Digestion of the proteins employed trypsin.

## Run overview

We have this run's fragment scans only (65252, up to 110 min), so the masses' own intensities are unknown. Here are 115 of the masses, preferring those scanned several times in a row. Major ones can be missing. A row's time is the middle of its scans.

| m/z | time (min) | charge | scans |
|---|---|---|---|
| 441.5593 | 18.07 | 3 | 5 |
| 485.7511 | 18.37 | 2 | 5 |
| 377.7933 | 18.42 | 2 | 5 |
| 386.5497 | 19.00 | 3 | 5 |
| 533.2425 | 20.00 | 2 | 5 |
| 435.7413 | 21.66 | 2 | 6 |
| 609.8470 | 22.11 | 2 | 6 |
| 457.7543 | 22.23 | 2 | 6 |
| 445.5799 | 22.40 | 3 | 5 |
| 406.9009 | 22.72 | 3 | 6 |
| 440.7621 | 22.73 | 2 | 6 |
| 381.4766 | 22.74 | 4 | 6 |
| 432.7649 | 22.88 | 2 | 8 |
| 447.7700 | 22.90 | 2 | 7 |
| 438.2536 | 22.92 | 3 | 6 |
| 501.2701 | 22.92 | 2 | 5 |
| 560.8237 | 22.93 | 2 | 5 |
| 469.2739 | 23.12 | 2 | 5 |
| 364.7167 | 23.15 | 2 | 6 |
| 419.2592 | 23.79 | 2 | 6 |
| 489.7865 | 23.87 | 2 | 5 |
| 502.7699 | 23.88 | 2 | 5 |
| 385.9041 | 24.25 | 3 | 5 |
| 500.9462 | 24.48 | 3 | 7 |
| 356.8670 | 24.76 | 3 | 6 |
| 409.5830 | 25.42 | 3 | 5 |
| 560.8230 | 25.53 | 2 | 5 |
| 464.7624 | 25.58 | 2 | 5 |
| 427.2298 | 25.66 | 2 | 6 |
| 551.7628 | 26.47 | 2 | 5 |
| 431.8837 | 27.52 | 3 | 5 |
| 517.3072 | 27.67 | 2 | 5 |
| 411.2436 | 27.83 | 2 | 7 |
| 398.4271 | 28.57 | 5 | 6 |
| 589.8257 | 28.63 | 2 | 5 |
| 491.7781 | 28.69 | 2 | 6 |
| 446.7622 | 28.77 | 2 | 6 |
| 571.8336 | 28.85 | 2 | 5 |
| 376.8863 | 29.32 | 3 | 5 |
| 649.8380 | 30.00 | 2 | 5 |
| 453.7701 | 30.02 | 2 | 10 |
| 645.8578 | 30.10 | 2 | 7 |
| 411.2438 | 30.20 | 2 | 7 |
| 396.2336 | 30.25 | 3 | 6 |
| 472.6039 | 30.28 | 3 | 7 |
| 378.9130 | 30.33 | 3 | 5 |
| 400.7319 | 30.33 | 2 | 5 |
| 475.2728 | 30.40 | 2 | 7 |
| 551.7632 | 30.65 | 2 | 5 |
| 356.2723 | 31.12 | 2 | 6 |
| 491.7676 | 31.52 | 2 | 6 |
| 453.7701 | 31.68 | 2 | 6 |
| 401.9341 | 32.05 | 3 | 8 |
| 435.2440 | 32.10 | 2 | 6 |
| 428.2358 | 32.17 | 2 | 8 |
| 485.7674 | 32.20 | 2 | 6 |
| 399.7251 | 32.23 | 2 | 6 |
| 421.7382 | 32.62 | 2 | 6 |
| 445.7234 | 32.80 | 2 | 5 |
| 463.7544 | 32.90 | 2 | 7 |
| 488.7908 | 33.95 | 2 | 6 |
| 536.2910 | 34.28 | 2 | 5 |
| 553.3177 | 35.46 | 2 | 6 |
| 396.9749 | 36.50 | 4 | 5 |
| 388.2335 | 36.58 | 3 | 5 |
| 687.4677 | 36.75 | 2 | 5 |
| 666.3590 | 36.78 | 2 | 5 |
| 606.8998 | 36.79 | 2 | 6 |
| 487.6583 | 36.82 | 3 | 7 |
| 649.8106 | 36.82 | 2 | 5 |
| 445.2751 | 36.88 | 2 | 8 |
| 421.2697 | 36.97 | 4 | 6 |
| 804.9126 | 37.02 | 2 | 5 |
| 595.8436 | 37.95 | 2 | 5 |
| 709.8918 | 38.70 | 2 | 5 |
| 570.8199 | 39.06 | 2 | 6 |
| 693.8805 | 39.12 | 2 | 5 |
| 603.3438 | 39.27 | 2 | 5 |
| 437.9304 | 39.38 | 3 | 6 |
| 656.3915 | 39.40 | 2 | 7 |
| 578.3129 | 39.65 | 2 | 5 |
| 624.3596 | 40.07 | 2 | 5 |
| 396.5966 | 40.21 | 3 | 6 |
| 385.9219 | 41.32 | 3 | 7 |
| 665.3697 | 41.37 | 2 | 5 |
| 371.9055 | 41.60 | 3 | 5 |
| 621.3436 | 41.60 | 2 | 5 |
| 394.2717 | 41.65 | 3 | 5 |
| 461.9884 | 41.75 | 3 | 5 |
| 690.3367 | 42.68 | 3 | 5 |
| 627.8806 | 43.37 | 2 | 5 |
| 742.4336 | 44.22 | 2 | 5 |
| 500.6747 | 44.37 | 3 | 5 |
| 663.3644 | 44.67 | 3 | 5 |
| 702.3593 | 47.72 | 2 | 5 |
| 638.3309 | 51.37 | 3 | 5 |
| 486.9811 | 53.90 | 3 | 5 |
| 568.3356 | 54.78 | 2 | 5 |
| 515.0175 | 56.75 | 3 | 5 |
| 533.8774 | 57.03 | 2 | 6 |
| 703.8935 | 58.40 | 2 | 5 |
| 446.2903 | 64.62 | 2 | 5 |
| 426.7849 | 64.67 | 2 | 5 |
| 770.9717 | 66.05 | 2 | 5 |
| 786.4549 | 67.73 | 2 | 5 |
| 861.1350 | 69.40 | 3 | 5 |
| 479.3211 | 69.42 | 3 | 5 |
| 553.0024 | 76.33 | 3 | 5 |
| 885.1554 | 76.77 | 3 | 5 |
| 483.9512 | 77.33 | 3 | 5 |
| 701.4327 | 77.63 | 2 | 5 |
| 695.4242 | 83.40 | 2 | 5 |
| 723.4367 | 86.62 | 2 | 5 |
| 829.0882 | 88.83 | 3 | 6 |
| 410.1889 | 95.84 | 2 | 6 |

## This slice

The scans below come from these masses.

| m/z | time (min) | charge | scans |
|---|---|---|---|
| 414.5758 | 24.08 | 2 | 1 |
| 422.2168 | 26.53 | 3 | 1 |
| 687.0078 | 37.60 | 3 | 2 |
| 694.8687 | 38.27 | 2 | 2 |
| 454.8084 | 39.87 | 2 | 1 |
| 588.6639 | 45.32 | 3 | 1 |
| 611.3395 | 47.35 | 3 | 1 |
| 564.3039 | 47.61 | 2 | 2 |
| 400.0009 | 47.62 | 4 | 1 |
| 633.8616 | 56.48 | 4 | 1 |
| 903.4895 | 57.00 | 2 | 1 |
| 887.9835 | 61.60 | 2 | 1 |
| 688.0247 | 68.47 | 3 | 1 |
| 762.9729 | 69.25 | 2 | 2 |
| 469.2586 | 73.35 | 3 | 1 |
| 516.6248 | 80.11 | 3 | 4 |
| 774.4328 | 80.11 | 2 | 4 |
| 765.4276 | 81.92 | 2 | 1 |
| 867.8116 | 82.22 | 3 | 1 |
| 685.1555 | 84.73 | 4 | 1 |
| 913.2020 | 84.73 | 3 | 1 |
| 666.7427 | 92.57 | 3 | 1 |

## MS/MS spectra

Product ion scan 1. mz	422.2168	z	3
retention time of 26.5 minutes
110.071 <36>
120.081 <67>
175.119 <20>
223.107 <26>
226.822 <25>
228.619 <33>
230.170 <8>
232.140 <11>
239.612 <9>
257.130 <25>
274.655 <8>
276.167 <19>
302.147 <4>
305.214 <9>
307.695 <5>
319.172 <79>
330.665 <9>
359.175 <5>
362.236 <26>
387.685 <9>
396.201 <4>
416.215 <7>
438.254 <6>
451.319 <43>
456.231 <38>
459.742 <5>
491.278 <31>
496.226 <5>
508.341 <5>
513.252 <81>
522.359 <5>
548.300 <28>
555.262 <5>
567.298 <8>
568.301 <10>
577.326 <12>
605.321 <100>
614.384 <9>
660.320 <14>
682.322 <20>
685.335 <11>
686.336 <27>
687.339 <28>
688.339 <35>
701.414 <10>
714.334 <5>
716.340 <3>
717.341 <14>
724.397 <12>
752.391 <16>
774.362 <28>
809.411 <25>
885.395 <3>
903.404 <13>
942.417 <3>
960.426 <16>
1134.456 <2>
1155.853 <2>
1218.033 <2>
Labelled peaks: 175.119 (y1+), 232.140 (y2+), 319.172 (y3+), 456.231 (y4+), 228.619 (y4++), 513.252 (y5+), 257.130 (y5++), 660.320 (y6+), 330.665 (y6++), 717.341 (y7+), 359.175 (y7++), 774.362 (y8+), 387.685 (y8++), 903.404 (y9+), 362.236 (b1+), 491.278 (b2+), 548.300 (b3+), 605.321 (b4+), 752.391 (b5+), 809.411 (b6+), 302.147 (y3-NH3+), 496.226 (y5-NH3+), 885.395 (y9-H2O+), 577.326 (a4+), 724.397 (a5+), 416.215 (precursor-H2O+++), 110.071 (imm H), 120.081 (imm F), 305.214 (tag ion)
Putative peptide: (tmtpro)-GEGGFGHSGR
P(correct): 99%

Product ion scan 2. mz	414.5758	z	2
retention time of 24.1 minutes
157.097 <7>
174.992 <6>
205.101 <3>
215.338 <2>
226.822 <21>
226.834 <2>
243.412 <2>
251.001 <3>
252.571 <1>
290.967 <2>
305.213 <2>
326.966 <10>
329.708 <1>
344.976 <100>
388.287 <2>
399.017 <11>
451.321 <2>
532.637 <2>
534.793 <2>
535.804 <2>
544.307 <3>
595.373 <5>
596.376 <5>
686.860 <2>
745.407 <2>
Labelled peaks: -
Putative peptide: unidentified

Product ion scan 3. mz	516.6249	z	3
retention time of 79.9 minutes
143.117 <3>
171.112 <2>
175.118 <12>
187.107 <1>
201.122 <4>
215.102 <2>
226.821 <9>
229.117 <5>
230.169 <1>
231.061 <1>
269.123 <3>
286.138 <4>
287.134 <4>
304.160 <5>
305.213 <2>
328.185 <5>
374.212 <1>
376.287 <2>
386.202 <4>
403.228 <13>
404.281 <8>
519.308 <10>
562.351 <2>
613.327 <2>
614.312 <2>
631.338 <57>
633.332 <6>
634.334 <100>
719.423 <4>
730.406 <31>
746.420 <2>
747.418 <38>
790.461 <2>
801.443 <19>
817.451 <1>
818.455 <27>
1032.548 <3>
Labelled peaks: 175.118 (y1+), 304.160 (y2+), 403.228 (y3+), 631.338 (y5+), 730.406 (y6+), 801.443 (y7+), 404.281 (b1+), 519.308 (b2+), 634.334 (b3+), 747.418 (b4+), 818.455 (b5+), 1032.548 (b7+), 287.134 (y2-NH3+), 386.202 (y3-NH3+), 613.327 (y5-H2O+), 614.312 (y5-NH3+), 376.287 (a1+), 719.423 (a4+), 790.461 (a5+), 143.117 (internal-AV-CO), 171.112 (internal-AV), 187.107 (internal-VD-CO), 201.122 (internal-DL-CO), 215.102 (internal-VD), 229.117 (internal-DL), 231.061 (internal-DD), 286.138 (internal-AVD), 328.185 (internal-VDL), 305.213 (tag ion)
Putative peptide: (tmtpro)-VDDLAVDLVER
P(correct): 99%

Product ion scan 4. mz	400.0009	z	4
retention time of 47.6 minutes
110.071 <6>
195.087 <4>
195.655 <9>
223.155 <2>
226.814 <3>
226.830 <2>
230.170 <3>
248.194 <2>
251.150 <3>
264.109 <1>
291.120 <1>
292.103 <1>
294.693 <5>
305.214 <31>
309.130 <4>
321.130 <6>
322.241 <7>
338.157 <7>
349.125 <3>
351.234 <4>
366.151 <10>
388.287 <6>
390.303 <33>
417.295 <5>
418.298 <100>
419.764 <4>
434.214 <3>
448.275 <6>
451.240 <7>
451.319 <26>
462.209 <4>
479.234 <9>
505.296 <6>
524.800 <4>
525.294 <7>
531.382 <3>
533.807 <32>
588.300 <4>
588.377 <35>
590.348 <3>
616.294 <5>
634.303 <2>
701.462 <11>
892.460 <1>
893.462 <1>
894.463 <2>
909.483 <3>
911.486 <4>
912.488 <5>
Labelled peaks: 451.319 (y1+), 588.377 (y2+), 294.693 (y2++), 701.462 (y3+), 351.234 (y3++), 419.764 (y4++), 448.275 (y5++), 505.296 (y6++), 533.807 (y7++), 590.348 (y8++), 418.298 (b1+), 531.382 (b2+), 525.294 (y7-NH3++), 390.303 (a1+), 195.087 (internal-GH), 223.155 (internal-HL-CO), 251.150 (internal-HL), 309.130 (internal-NGH), 366.151 (internal-GNGH), 110.071 (imm H), 305.214 (tag ion)
Putative peptide: (tmtpro)-IIGNGHLHK(tmtpro)
P(correct): 99%

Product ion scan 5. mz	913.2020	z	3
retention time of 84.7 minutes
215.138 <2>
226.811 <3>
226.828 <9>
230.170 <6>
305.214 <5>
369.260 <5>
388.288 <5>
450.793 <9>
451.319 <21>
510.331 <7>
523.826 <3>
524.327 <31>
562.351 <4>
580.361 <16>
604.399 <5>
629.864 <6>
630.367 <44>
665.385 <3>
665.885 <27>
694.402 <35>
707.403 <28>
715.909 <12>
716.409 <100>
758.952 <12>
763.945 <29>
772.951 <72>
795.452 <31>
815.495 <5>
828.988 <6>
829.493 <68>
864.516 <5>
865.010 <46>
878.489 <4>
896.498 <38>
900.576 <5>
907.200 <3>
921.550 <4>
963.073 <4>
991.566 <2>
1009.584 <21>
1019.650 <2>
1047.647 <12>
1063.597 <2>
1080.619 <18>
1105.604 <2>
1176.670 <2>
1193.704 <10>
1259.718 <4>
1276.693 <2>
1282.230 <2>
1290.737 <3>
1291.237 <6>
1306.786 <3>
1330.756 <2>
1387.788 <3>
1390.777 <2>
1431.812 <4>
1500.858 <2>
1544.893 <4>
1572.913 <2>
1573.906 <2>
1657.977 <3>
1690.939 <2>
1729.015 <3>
Labelled peaks: 451.319 (y1+), 580.361 (y2+), 694.402 (y3+), 795.452 (y4+), 896.498 (y5+), 1009.584 (y6+), 1080.619 (y7+), 1193.704 (y8+), 1306.786 (y9+), 1690.939 (y13+), 369.260 (b1++), 900.576 (b2+), 450.793 (b2++), 1047.647 (b3+), 524.327 (b3++), 1259.718 (b5+), 630.367 (b5++), 1330.756 (b6+), 665.885 (b6++), 1431.812 (b7+), 716.409 (b7++), 1544.893 (b8+), 772.951 (b8++), 1657.977 (b9+), 829.493 (b9++), 1729.015 (b10+), 865.010 (b10++), 921.550 (b11++), 562.351 (y2-H2O+), 878.489 (y5-H2O+), 991.566 (y6-H2O+), 1063.597 (y7-NH3+), 1176.670 (y8-NH3+), 707.403 (b7-H2O++), 763.945 (b8-H2O++), 963.073 (b12-H2O++), 1019.650 (a3+), 907.200 (precursor-H2O+++), 215.138 (internal-TI), 305.214 (tag ion)
Putative peptide: (tmtpro)-K(tmtpro)YFPDATILALTTNEK(tmtpro)
P(correct): 99%

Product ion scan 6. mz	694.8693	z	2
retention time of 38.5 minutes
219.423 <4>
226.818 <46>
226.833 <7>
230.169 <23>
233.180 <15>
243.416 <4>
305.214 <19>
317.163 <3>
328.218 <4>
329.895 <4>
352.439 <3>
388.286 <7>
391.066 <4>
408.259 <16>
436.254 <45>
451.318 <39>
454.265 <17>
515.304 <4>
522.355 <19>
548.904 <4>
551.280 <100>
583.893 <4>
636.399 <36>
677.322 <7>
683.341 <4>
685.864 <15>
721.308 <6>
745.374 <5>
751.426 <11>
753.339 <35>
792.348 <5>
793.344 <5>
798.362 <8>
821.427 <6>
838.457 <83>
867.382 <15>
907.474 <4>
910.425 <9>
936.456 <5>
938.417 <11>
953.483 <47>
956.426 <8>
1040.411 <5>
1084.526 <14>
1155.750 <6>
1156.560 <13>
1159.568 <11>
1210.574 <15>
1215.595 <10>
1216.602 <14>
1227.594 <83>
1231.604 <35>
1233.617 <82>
Labelled peaks: 451.318 (y1+), 522.355 (y2+), 636.399 (y3+), 751.426 (y4+), 838.457 (y5+), 953.483 (y6+), 436.254 (b1+), 551.280 (b2+), 753.339 (b4+), 867.382 (b5+), 938.417 (b6+), 821.427 (y5-NH3+), 936.456 (y6-NH3+), 408.259 (a1+), 910.425 (a6+), 685.864 (precursor-H2O++), 305.214 (tag ion)
Putative peptide: (tmtpro)-MN(deam)SDNAK(tmtpro)
P(correct): 99%

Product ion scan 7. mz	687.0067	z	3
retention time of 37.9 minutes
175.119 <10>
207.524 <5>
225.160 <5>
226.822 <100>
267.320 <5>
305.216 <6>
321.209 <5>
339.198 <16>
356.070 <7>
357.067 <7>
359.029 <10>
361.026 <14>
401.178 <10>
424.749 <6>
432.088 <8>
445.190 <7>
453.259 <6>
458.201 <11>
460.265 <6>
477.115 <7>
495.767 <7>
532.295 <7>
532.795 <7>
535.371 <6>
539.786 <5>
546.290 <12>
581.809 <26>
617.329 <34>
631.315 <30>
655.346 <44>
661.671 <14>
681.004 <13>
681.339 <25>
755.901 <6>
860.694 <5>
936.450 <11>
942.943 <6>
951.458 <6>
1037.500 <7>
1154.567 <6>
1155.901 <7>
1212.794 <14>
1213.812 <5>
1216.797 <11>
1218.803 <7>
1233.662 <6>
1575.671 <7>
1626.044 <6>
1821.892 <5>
Labelled peaks: -
Putative peptide: unknown

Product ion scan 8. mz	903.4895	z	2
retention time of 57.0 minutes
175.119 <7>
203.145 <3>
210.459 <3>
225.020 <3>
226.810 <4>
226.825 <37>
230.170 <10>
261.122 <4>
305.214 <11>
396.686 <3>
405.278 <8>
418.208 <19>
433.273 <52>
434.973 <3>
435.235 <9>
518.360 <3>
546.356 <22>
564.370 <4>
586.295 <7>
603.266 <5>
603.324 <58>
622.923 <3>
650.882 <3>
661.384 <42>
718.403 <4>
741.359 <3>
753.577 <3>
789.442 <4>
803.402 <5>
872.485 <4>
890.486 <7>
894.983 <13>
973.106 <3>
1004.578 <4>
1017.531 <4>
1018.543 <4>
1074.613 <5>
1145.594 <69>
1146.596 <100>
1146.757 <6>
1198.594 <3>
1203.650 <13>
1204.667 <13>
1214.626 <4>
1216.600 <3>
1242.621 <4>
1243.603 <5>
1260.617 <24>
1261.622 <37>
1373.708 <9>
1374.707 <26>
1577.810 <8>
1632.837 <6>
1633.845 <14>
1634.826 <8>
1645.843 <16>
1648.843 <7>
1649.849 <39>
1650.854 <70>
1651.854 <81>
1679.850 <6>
Labelled peaks: 175.119 (y1+), 435.235 (y3+), 603.324 (y5+), 803.402 (y7+), 1017.531 (y9+), 1145.594 (y11+), 1260.617 (y12+), 1373.708 (y13+), 433.273 (b1+), 546.356 (b2+), 661.384 (b3+), 718.403 (b4+), 789.442 (b5+), 890.486 (b6+), 1074.613 (b8+), 1203.650 (b9+), 418.208 (y3-NH3+), 586.295 (y5-NH3+), 1242.621 (y12-H2O+), 1243.603 (y12-NH3+), 872.485 (b6-H2O+), 405.278 (a1+), 518.360 (a2+), 894.983 (precursor-NH3++), 261.122 (internal-PY), 305.214 (tag ion), 1018.543 (y9+ isotope), 1261.622 (y12+ isotope)
Putative peptide: (tmtpro)-QLN(deam)GATIAEPAPYR
P(correct): 99%

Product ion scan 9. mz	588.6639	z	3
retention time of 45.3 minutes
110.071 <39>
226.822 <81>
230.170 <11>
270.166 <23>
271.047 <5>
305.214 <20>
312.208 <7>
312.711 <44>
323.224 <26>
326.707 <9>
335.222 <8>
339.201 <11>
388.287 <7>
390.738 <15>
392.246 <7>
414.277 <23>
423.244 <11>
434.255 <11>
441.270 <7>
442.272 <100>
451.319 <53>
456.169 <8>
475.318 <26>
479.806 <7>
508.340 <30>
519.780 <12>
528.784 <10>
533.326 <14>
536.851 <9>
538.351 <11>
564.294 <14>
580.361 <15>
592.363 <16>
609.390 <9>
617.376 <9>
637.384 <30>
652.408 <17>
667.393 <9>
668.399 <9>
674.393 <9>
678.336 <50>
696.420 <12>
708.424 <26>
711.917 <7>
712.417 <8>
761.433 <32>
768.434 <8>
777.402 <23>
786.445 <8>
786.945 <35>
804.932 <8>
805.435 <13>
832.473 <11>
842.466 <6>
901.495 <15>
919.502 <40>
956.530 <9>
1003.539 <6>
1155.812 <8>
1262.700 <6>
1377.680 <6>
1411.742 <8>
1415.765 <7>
Labelled peaks: 451.319 (y1+), 508.340 (y2+), 637.384 (y3+), 708.424 (y4+), 423.244 (y5++), 1003.539 (y7+), 434.255 (b1+), 533.326 (b2+), 761.433 (b4+), 832.473 (b5+), 919.502 (b6+), 528.784 (b7++), 901.495 (b6-H2O+), 519.780 (b7-H2O++), 110.071 (imm H), 305.214 (tag ion)
Putative peptide: (tmtpro)-Q(deam)VIDASHAEGK(tmtpro)
P(correct): 99%

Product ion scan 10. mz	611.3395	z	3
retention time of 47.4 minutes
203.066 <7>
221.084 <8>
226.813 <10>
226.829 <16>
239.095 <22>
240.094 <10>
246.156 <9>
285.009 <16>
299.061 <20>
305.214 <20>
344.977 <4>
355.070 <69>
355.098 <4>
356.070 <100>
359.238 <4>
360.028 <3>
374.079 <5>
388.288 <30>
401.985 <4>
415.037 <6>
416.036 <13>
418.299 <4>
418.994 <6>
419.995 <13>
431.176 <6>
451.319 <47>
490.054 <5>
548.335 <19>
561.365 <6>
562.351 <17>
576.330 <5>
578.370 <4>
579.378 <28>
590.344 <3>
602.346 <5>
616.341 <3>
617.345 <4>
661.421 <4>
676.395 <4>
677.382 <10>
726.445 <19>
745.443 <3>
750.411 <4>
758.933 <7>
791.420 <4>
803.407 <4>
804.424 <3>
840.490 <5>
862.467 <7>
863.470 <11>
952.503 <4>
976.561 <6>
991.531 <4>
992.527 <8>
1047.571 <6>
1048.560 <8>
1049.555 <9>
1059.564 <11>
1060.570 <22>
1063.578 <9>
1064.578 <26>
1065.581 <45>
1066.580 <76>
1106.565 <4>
Labelled peaks: 451.319 (y1+), 579.378 (y2+), 726.445 (y3+), 840.490 (y4+), 758.933 (y7++), 203.066 (b2+), 431.176 (b4+), 863.470 (b5+), 992.527 (b6+), 1106.565 (b7+), 561.365 (y2-H2O+), 562.351 (y2-NH3+), 952.503 (y5-NH3+), 305.214 (tag ion)
Putative peptide: SDIDK(tmtpro)ENFQK(tmtpro)
P(correct): 99%

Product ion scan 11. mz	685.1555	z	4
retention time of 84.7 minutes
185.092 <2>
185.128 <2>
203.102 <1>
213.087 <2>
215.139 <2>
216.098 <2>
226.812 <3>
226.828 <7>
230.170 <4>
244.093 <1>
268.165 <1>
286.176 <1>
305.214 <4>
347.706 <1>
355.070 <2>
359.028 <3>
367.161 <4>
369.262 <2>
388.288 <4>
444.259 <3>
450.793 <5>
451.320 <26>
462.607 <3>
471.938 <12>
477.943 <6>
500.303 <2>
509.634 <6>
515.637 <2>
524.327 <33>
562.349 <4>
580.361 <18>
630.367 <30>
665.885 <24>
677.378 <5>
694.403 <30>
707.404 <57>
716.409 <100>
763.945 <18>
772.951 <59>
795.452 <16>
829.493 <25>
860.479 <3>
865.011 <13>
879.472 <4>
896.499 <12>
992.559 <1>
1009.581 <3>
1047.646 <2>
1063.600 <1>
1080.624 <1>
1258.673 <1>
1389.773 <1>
Same neutral mass as scan 5, at another charge and at about the same time. Shared peaks include scan 5's b10++, y1+, y2+, y3+, y4+, y5+, y6+ and y7+.
Labelled peaks: 451.320 (y1+), 580.361 (y2+), 694.403 (y3+), 347.706 (y3++), 795.452 (y4+), 896.499 (y5+), 1009.581 (y6+), 1080.624 (y7+), 369.262 (b1++), 450.793 (b2++), 1047.646 (b3+), 524.327 (b3++), 630.367 (b5++), 665.885 (b6++), 716.409 (b7++), 772.951 (b8++), 829.493 (b9++), 865.011 (b10++), 562.349 (y2-H2O+), 677.378 (y3-NH3+), 879.472 (y5-NH3+), 992.559 (y6-NH3+), 1063.600 (y7-NH3+), 707.404 (b7-H2O++), 763.945 (b8-H2O++), 185.092 (internal-PD-CO), 185.128 (internal-LA), 203.102 (internal-TT), 213.087 (internal-PD), 215.139 (internal-TI), 216.098 (internal-TN), 244.093 (internal-NE), 268.165 (internal-ATI-H2O), 286.176 (internal-ATI), 305.214 (tag ion)
Putative peptide: (tmtpro)-K(tmtpro)YFPDATILALTTNEK(tmtpro)
P(correct): 99%

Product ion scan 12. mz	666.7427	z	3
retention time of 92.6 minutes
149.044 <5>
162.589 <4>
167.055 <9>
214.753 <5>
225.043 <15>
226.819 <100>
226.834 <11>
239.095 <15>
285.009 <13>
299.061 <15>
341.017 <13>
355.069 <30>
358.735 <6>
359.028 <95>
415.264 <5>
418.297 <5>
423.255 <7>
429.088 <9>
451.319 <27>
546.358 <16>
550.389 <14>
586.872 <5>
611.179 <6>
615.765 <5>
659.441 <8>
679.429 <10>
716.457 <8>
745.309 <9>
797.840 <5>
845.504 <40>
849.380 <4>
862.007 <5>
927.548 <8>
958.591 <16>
Labelled peaks: 451.319 (y1+), 550.389 (y2+), 679.429 (y3+), 927.548 (y5+), 418.297 (b1+), 546.358 (b3+), 659.441 (b4+), 716.457 (b5+), 845.504 (b6+), 958.591 (b7+)
Putative peptide: (tmtpro)-LAGIGELITFEVK(tmtpro)
P(correct): 99%

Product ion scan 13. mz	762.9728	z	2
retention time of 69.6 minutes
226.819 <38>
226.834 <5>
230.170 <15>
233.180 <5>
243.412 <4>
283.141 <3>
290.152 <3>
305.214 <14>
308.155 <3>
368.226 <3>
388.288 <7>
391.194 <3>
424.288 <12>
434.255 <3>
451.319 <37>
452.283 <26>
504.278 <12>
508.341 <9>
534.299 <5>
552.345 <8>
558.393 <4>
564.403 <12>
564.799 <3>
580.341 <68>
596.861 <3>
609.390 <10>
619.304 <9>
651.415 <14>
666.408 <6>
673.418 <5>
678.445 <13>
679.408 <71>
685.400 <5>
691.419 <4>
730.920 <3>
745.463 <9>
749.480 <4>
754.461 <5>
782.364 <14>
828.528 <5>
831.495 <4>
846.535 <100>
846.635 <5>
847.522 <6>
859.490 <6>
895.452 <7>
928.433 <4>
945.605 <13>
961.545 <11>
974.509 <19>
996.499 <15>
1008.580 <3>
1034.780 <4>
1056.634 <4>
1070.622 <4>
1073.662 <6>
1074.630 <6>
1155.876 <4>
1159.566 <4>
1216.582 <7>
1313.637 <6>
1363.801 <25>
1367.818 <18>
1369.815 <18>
Labelled peaks: 451.319 (y1+), 564.403 (y2+), 678.445 (y3+), 749.480 (y4+), 846.535 (y5+), 945.605 (y6+), 1073.662 (y7+), 452.283 (b1+), 580.341 (b2+), 679.408 (b3+), 961.545 (b6+), 1074.630 (b7+), 424.288 (a1+), 552.345 (a2+), 651.415 (a3+), 754.461 (precursor-NH3++), 283.141 (internal-PAN), 305.214 (tag ion)
Putative peptide: (tmtpro)-FQVPANIK(tmtpro)
P(correct): 99%

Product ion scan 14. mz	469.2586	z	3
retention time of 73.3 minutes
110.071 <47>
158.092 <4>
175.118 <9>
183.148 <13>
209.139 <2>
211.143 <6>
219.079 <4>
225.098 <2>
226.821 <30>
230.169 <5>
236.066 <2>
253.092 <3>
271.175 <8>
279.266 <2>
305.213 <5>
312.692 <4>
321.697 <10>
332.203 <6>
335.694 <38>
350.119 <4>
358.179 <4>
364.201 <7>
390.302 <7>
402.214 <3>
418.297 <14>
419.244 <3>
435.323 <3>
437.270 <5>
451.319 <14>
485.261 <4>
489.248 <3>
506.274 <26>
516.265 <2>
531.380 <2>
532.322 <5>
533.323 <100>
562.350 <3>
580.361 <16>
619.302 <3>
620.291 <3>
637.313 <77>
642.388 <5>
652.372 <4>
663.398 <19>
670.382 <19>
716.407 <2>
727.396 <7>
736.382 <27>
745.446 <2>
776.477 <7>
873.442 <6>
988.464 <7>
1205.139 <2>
Labelled peaks: 175.118 (y1+), 419.244 (y3+), 506.274 (y4+), 637.313 (y5+), 736.382 (y6+), 873.442 (y7+), 988.464 (y8+), 418.297 (b1+), 533.323 (b2+), 670.382 (b3+), 335.694 (b3++), 158.092 (y1-NH3+), 271.175 (y2-NH3+), 402.214 (y3-NH3+), 489.248 (y4-NH3+), 619.302 (y5-H2O+), 620.291 (y5-NH3+), 652.372 (b3-H2O+), 485.261 (b6-H2O++), 390.302 (a1+), 642.388 (a3+), 219.079 (internal-MS), 225.098 (internal-DH-CO), 253.092 (internal-DH), 350.119 (internal-MSM), 110.071 (imm H), 305.213 (tag ion)
Putative peptide: (tmtpro)-IDHVMSMLR
P(correct): 99%

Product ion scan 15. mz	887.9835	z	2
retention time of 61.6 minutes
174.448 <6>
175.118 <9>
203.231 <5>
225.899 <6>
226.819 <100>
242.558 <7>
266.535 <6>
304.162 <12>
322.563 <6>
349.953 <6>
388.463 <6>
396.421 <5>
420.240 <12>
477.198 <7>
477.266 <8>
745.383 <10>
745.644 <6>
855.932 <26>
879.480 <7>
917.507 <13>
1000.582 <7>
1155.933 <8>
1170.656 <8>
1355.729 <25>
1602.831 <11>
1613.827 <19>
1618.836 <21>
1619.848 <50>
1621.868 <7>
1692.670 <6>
Labelled peaks: 175.118 (y1+), 304.162 (y2+), 745.383 (y6+), 1170.656 (y10+), 1355.729 (y12+), 420.240 (b1+), 477.266 (b2+), 917.507 (b6+), 879.480 (precursor-NH3++)
Putative peptide: (tmtpro)-DGQALQLQLAEER
P(correct): 99%

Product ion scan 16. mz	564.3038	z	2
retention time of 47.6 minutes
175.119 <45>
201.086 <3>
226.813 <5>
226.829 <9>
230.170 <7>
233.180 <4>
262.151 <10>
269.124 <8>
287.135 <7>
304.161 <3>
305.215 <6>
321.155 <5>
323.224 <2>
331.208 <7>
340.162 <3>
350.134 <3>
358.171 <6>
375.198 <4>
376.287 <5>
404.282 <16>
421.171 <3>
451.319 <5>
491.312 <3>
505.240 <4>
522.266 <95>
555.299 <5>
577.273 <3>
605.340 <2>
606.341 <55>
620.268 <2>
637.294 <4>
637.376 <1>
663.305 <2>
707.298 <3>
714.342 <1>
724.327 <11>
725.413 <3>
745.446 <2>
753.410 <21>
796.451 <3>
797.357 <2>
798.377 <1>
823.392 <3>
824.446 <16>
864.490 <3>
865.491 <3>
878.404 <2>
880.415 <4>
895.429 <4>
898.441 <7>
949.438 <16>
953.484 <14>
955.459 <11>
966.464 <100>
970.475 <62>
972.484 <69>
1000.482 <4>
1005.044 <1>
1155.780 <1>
Labelled peaks: 175.119 (y1+), 304.161 (y2+), 375.198 (y3+), 522.266 (y4+), 637.294 (y5+), 724.327 (y6+), 404.282 (b1+), 491.312 (b2+), 606.341 (b3+), 753.410 (b4+), 824.446 (b5+), 953.484 (b6+), 287.135 (y2-NH3+), 358.171 (y3-NH3+), 505.240 (y4-NH3+), 620.268 (y5-NH3+), 707.298 (y6-NH3+), 376.287 (a1+), 725.413 (a4+), 796.451 (a5+), 555.299 (precursor-H2O++), 201.086 (internal-AE), 350.134 (internal-SDF), 421.171 (internal-SDFA), 305.215 (tag ion)
Putative peptide: (tmtpro)-VSDFAER
P(correct): 99%

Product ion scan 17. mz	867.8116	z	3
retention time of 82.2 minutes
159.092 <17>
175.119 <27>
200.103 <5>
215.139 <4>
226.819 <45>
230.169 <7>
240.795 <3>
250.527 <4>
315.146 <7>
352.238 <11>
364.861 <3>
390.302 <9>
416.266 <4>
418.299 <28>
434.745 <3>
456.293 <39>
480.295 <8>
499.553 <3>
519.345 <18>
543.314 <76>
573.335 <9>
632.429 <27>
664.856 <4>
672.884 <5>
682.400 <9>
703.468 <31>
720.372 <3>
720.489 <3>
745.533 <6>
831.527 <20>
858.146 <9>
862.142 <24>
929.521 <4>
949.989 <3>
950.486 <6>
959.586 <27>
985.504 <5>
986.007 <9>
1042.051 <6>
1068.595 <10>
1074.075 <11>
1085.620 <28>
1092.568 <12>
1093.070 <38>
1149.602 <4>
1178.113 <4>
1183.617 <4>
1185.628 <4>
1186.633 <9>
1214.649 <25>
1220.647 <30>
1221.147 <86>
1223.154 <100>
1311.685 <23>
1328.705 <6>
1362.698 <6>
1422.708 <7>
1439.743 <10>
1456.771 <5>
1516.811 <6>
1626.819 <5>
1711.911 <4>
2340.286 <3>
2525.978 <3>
Labelled peaks: 175.119 (y1+), 456.293 (y4+), 1085.620 (y9+), 543.314 (y9++), 1328.705 (y12+), 664.856 (y12++), 1456.771 (y13+), 949.989 (y16++), 985.504 (y17++), 1042.051 (y18++), 1092.568 (y19++), 418.299 (b1+), 519.345 (b2+), 632.429 (b3+), 703.468 (b4+), 831.527 (b5+), 959.586 (b6+), 1516.811 (b11+), 682.400 (y6-NH3+), 434.745 (y7-NH3++), 1068.595 (y9-NH3+), 1183.617 (y10-NH3+), 1311.685 (y12-NH3+), 1439.743 (y13-NH3+), 720.372 (y13-NH3++), 390.302 (a1+), 862.142 (precursor-NH3+++), 200.103 (internal-AQ), 215.139 (internal-TL), 315.146 (internal-QW), 159.092 (imm W), 950.486 (y16++ isotope), 986.007 (y17++ isotope)
Putative peptide: (tmtpro)-ITLAQQWQAGDSIWSRPAIR
P(correct): 99%

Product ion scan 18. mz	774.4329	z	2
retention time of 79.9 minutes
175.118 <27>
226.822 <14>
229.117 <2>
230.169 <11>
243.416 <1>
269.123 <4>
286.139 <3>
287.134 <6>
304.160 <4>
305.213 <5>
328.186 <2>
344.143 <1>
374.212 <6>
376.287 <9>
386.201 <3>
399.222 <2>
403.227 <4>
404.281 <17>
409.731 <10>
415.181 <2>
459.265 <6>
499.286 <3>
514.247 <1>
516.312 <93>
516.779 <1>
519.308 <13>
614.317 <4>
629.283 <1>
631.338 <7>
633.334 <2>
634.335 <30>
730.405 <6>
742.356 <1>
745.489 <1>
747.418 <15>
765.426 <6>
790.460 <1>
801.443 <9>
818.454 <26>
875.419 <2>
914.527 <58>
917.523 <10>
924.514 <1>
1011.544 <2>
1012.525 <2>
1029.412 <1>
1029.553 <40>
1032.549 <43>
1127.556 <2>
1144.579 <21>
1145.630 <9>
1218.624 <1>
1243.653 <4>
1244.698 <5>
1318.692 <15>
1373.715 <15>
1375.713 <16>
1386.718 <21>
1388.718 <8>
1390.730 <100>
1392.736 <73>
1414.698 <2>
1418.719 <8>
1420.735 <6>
The same neutral mass as scan 3, in a different charge state and at about the same time. The peaks in common include scan 3's b5+, b7+, y1+, y2+, y3+, y5+, y6+ and y7+.
Labelled peaks: 175.118 (y1+), 304.160 (y2+), 403.227 (y3+), 516.312 (y4+), 631.338 (y5+), 730.405 (y6+), 801.443 (y7+), 914.527 (y8+), 1029.553 (y9+), 1144.579 (y10+), 404.281 (b1+), 519.308 (b2+), 634.335 (b3+), 747.418 (b4+), 818.454 (b5+), 917.523 (b6+), 1032.549 (b7+), 1145.630 (b8+), 1244.698 (b9+), 287.134 (y2-NH3+), 386.201 (y3-NH3+), 499.286 (y4-NH3+), 614.317 (y5-NH3+), 1011.544 (y9-H2O+), 1012.525 (y9-NH3+), 1127.556 (y10-NH3+), 376.287 (a1+), 790.460 (a5+), 765.426 (precursor-H2O++), 229.117 (internal-DL), 286.139 (internal-AVD), 328.186 (internal-VDL), 344.143 (internal-DDL), 399.222 (internal-DLAV), 415.181 (internal-DDLA), 305.213 (tag ion)
Putative peptide: (tmtpro)-VDDLAVDLVER
P(correct): 99%

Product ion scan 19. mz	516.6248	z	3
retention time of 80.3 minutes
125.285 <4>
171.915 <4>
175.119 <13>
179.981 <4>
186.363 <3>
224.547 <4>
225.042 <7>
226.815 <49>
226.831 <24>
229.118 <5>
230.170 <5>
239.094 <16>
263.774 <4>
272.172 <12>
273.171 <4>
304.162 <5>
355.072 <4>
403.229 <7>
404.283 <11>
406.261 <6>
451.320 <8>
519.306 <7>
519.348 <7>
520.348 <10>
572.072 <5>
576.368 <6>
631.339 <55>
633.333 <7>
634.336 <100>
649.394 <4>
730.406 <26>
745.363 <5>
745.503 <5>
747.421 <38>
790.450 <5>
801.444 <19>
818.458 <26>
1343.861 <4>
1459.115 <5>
The same precursor as scan 3 and at about the same time. Recurring here: that scan's b4+, b5+, y1+, y2+, y3+, y5+, y6+ and y7+.
Labelled peaks: 175.119 (y1+), 304.162 (y2+), 403.229 (y3+), 631.339 (y5+), 730.406 (y6+), 801.444 (y7+), 404.283 (b1+), 519.306 (b2+), 634.336 (b3+), 747.421 (b4+), 818.458 (b5+), 229.118 (internal-DL)
Putative peptide: (tmtpro)-VDDLAVDLVER
P(correct): 99%

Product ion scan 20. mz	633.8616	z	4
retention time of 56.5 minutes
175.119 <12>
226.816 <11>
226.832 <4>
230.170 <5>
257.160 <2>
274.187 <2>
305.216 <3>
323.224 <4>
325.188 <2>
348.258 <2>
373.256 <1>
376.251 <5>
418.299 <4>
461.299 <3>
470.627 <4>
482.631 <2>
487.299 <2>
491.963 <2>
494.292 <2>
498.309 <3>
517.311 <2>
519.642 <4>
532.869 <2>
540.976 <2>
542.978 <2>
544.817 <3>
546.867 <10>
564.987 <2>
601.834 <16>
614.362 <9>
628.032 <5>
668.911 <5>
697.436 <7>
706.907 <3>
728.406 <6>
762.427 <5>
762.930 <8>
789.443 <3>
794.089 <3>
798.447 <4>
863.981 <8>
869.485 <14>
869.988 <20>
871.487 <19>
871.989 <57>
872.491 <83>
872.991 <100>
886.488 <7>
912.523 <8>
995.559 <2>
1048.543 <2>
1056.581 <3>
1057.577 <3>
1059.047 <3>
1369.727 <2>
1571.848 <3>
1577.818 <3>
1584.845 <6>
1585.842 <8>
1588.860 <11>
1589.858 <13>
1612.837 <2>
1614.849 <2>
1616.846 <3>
Labelled peaks: 175.119 (y1+), 274.187 (y2+), 517.311 (y5+), 614.362 (y6+), 728.406 (y7+), 912.523 (y9+), 418.299 (b1+), 546.867 (b4++), 668.911 (b6++), 491.963 (b7+++), 540.976 (b8+++), 257.160 (y2-NH3+), 995.559 (y10-CH4SO+), 305.216 (tag ion)
Putative peptide: (tmtpro)-LIEK(tmtpro)PM(ox)HM(ox)ALNPSVGVR
P(correct): 90%

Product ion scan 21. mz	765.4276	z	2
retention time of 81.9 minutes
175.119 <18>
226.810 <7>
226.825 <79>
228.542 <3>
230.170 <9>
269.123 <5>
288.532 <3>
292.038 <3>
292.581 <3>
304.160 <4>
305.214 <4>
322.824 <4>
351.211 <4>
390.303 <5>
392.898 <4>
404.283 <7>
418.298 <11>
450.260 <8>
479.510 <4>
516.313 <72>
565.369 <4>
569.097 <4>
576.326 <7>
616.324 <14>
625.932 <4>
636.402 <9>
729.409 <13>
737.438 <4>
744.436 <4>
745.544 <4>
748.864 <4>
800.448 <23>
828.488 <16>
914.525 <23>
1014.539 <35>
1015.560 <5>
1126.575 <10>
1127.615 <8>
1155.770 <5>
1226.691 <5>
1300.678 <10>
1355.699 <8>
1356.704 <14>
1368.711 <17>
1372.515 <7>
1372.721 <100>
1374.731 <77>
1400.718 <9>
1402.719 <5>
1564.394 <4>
Labelled peaks: 175.119 (y1+), 304.160 (y2+), 516.313 (y4+), 914.525 (y8+), 1126.575 (y10+), 404.283 (b1+), 616.324 (b3+), 729.409 (b4+), 800.448 (b5+), 1014.539 (b7+), 1127.615 (b8+), 1226.691 (b9+), 305.214 (tag ion)
Putative peptide: (tmtpro)-VD(-h2o)DLAVDLVER
P(correct): 45%
Close rivals: (tmtpro)-VDD(-h2o)LAVDLVER - 45%
Localization is not certain.

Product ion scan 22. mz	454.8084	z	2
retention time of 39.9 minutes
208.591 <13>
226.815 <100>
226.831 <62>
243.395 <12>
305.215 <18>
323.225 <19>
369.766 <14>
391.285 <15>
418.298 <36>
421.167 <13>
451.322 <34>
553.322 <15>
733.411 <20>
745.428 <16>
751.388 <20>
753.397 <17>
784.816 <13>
Labelled peaks: -
Putative peptide: no peptide assigned

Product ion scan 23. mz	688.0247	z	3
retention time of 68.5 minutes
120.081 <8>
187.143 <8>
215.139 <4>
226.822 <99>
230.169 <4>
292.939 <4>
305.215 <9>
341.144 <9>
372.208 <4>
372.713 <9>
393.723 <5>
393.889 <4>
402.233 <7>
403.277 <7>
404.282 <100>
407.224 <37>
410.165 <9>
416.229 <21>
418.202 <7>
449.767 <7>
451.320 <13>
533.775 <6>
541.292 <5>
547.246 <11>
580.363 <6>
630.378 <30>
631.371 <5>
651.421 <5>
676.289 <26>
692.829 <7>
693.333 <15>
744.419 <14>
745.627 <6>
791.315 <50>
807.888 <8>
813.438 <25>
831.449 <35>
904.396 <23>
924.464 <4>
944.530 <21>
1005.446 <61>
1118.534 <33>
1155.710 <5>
Labelled peaks: 418.202 (y3+), 547.246 (y4+), 676.289 (y5+), 791.315 (y6+), 904.396 (y7+), 1005.446 (y8+), 1118.534 (y9+), 404.282 (b1+), 630.378 (b3+), 744.419 (b4+), 831.449 (b5+), 944.530 (b6+), 813.438 (b5-H2O+), 187.143 (internal-IT-CO), 215.139 (internal-IT), 341.144 (internal-PEN), 305.215 (tag ion)
Putative peptide: (tmtpro)-VPENSLITLDEENER
P(correct): 99%

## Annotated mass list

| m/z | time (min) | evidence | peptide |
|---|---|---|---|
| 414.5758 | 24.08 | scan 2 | unknown |
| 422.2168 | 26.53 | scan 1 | (tmtpro)-GEGGFGHSGR |
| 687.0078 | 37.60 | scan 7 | unknown |
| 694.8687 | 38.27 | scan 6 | (tmtpro)-MN(deam)SDNAK(tmtpro) |
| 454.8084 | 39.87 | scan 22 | unknown |
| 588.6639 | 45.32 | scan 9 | (tmtpro)-Q(deam)VIDASHAEGK(tmtpro) |
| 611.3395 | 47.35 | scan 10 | SDIDK(tmtpro)ENFQK(tmtpro) |
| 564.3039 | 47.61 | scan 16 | (tmtpro)-VSDFAER |
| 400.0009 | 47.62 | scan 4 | (tmtpro)-IIGNGHLHK(tmtpro) |
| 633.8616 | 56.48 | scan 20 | (tmtpro)-LIEK(tmtpro)PM(ox)HM(ox)ALNPSVGVR |
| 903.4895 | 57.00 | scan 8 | (tmtpro)-QLN(deam)GATIAEPAPYR |
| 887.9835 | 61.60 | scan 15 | (tmtpro)-DGQALQLQLAEER |
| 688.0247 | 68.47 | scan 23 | (tmtpro)-VPENSLITLDEENER |
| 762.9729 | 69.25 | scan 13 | (tmtpro)-FQVPANIK(tmtpro) |
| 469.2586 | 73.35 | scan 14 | (tmtpro)-IDHVMSMLR |
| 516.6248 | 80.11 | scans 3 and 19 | (tmtpro)-VDDLAVDLVER |
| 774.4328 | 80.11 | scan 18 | (tmtpro)-VDDLAVDLVER |
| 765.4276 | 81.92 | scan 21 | (tmtpro)-VD(-h2o)DLAVDLVER (site uncertain) |
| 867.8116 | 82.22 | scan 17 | (tmtpro)-ITLAQQWQAGDSIWSRPAIR |
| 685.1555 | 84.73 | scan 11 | (tmtpro)-K(tmtpro)YFPDATILALTTNEK(tmtpro) |
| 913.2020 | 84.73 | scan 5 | (tmtpro)-K(tmtpro)YFPDATILALTTNEK(tmtpro) |
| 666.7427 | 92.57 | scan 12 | (tmtpro)-LAGIGELITFEVK(tmtpro) |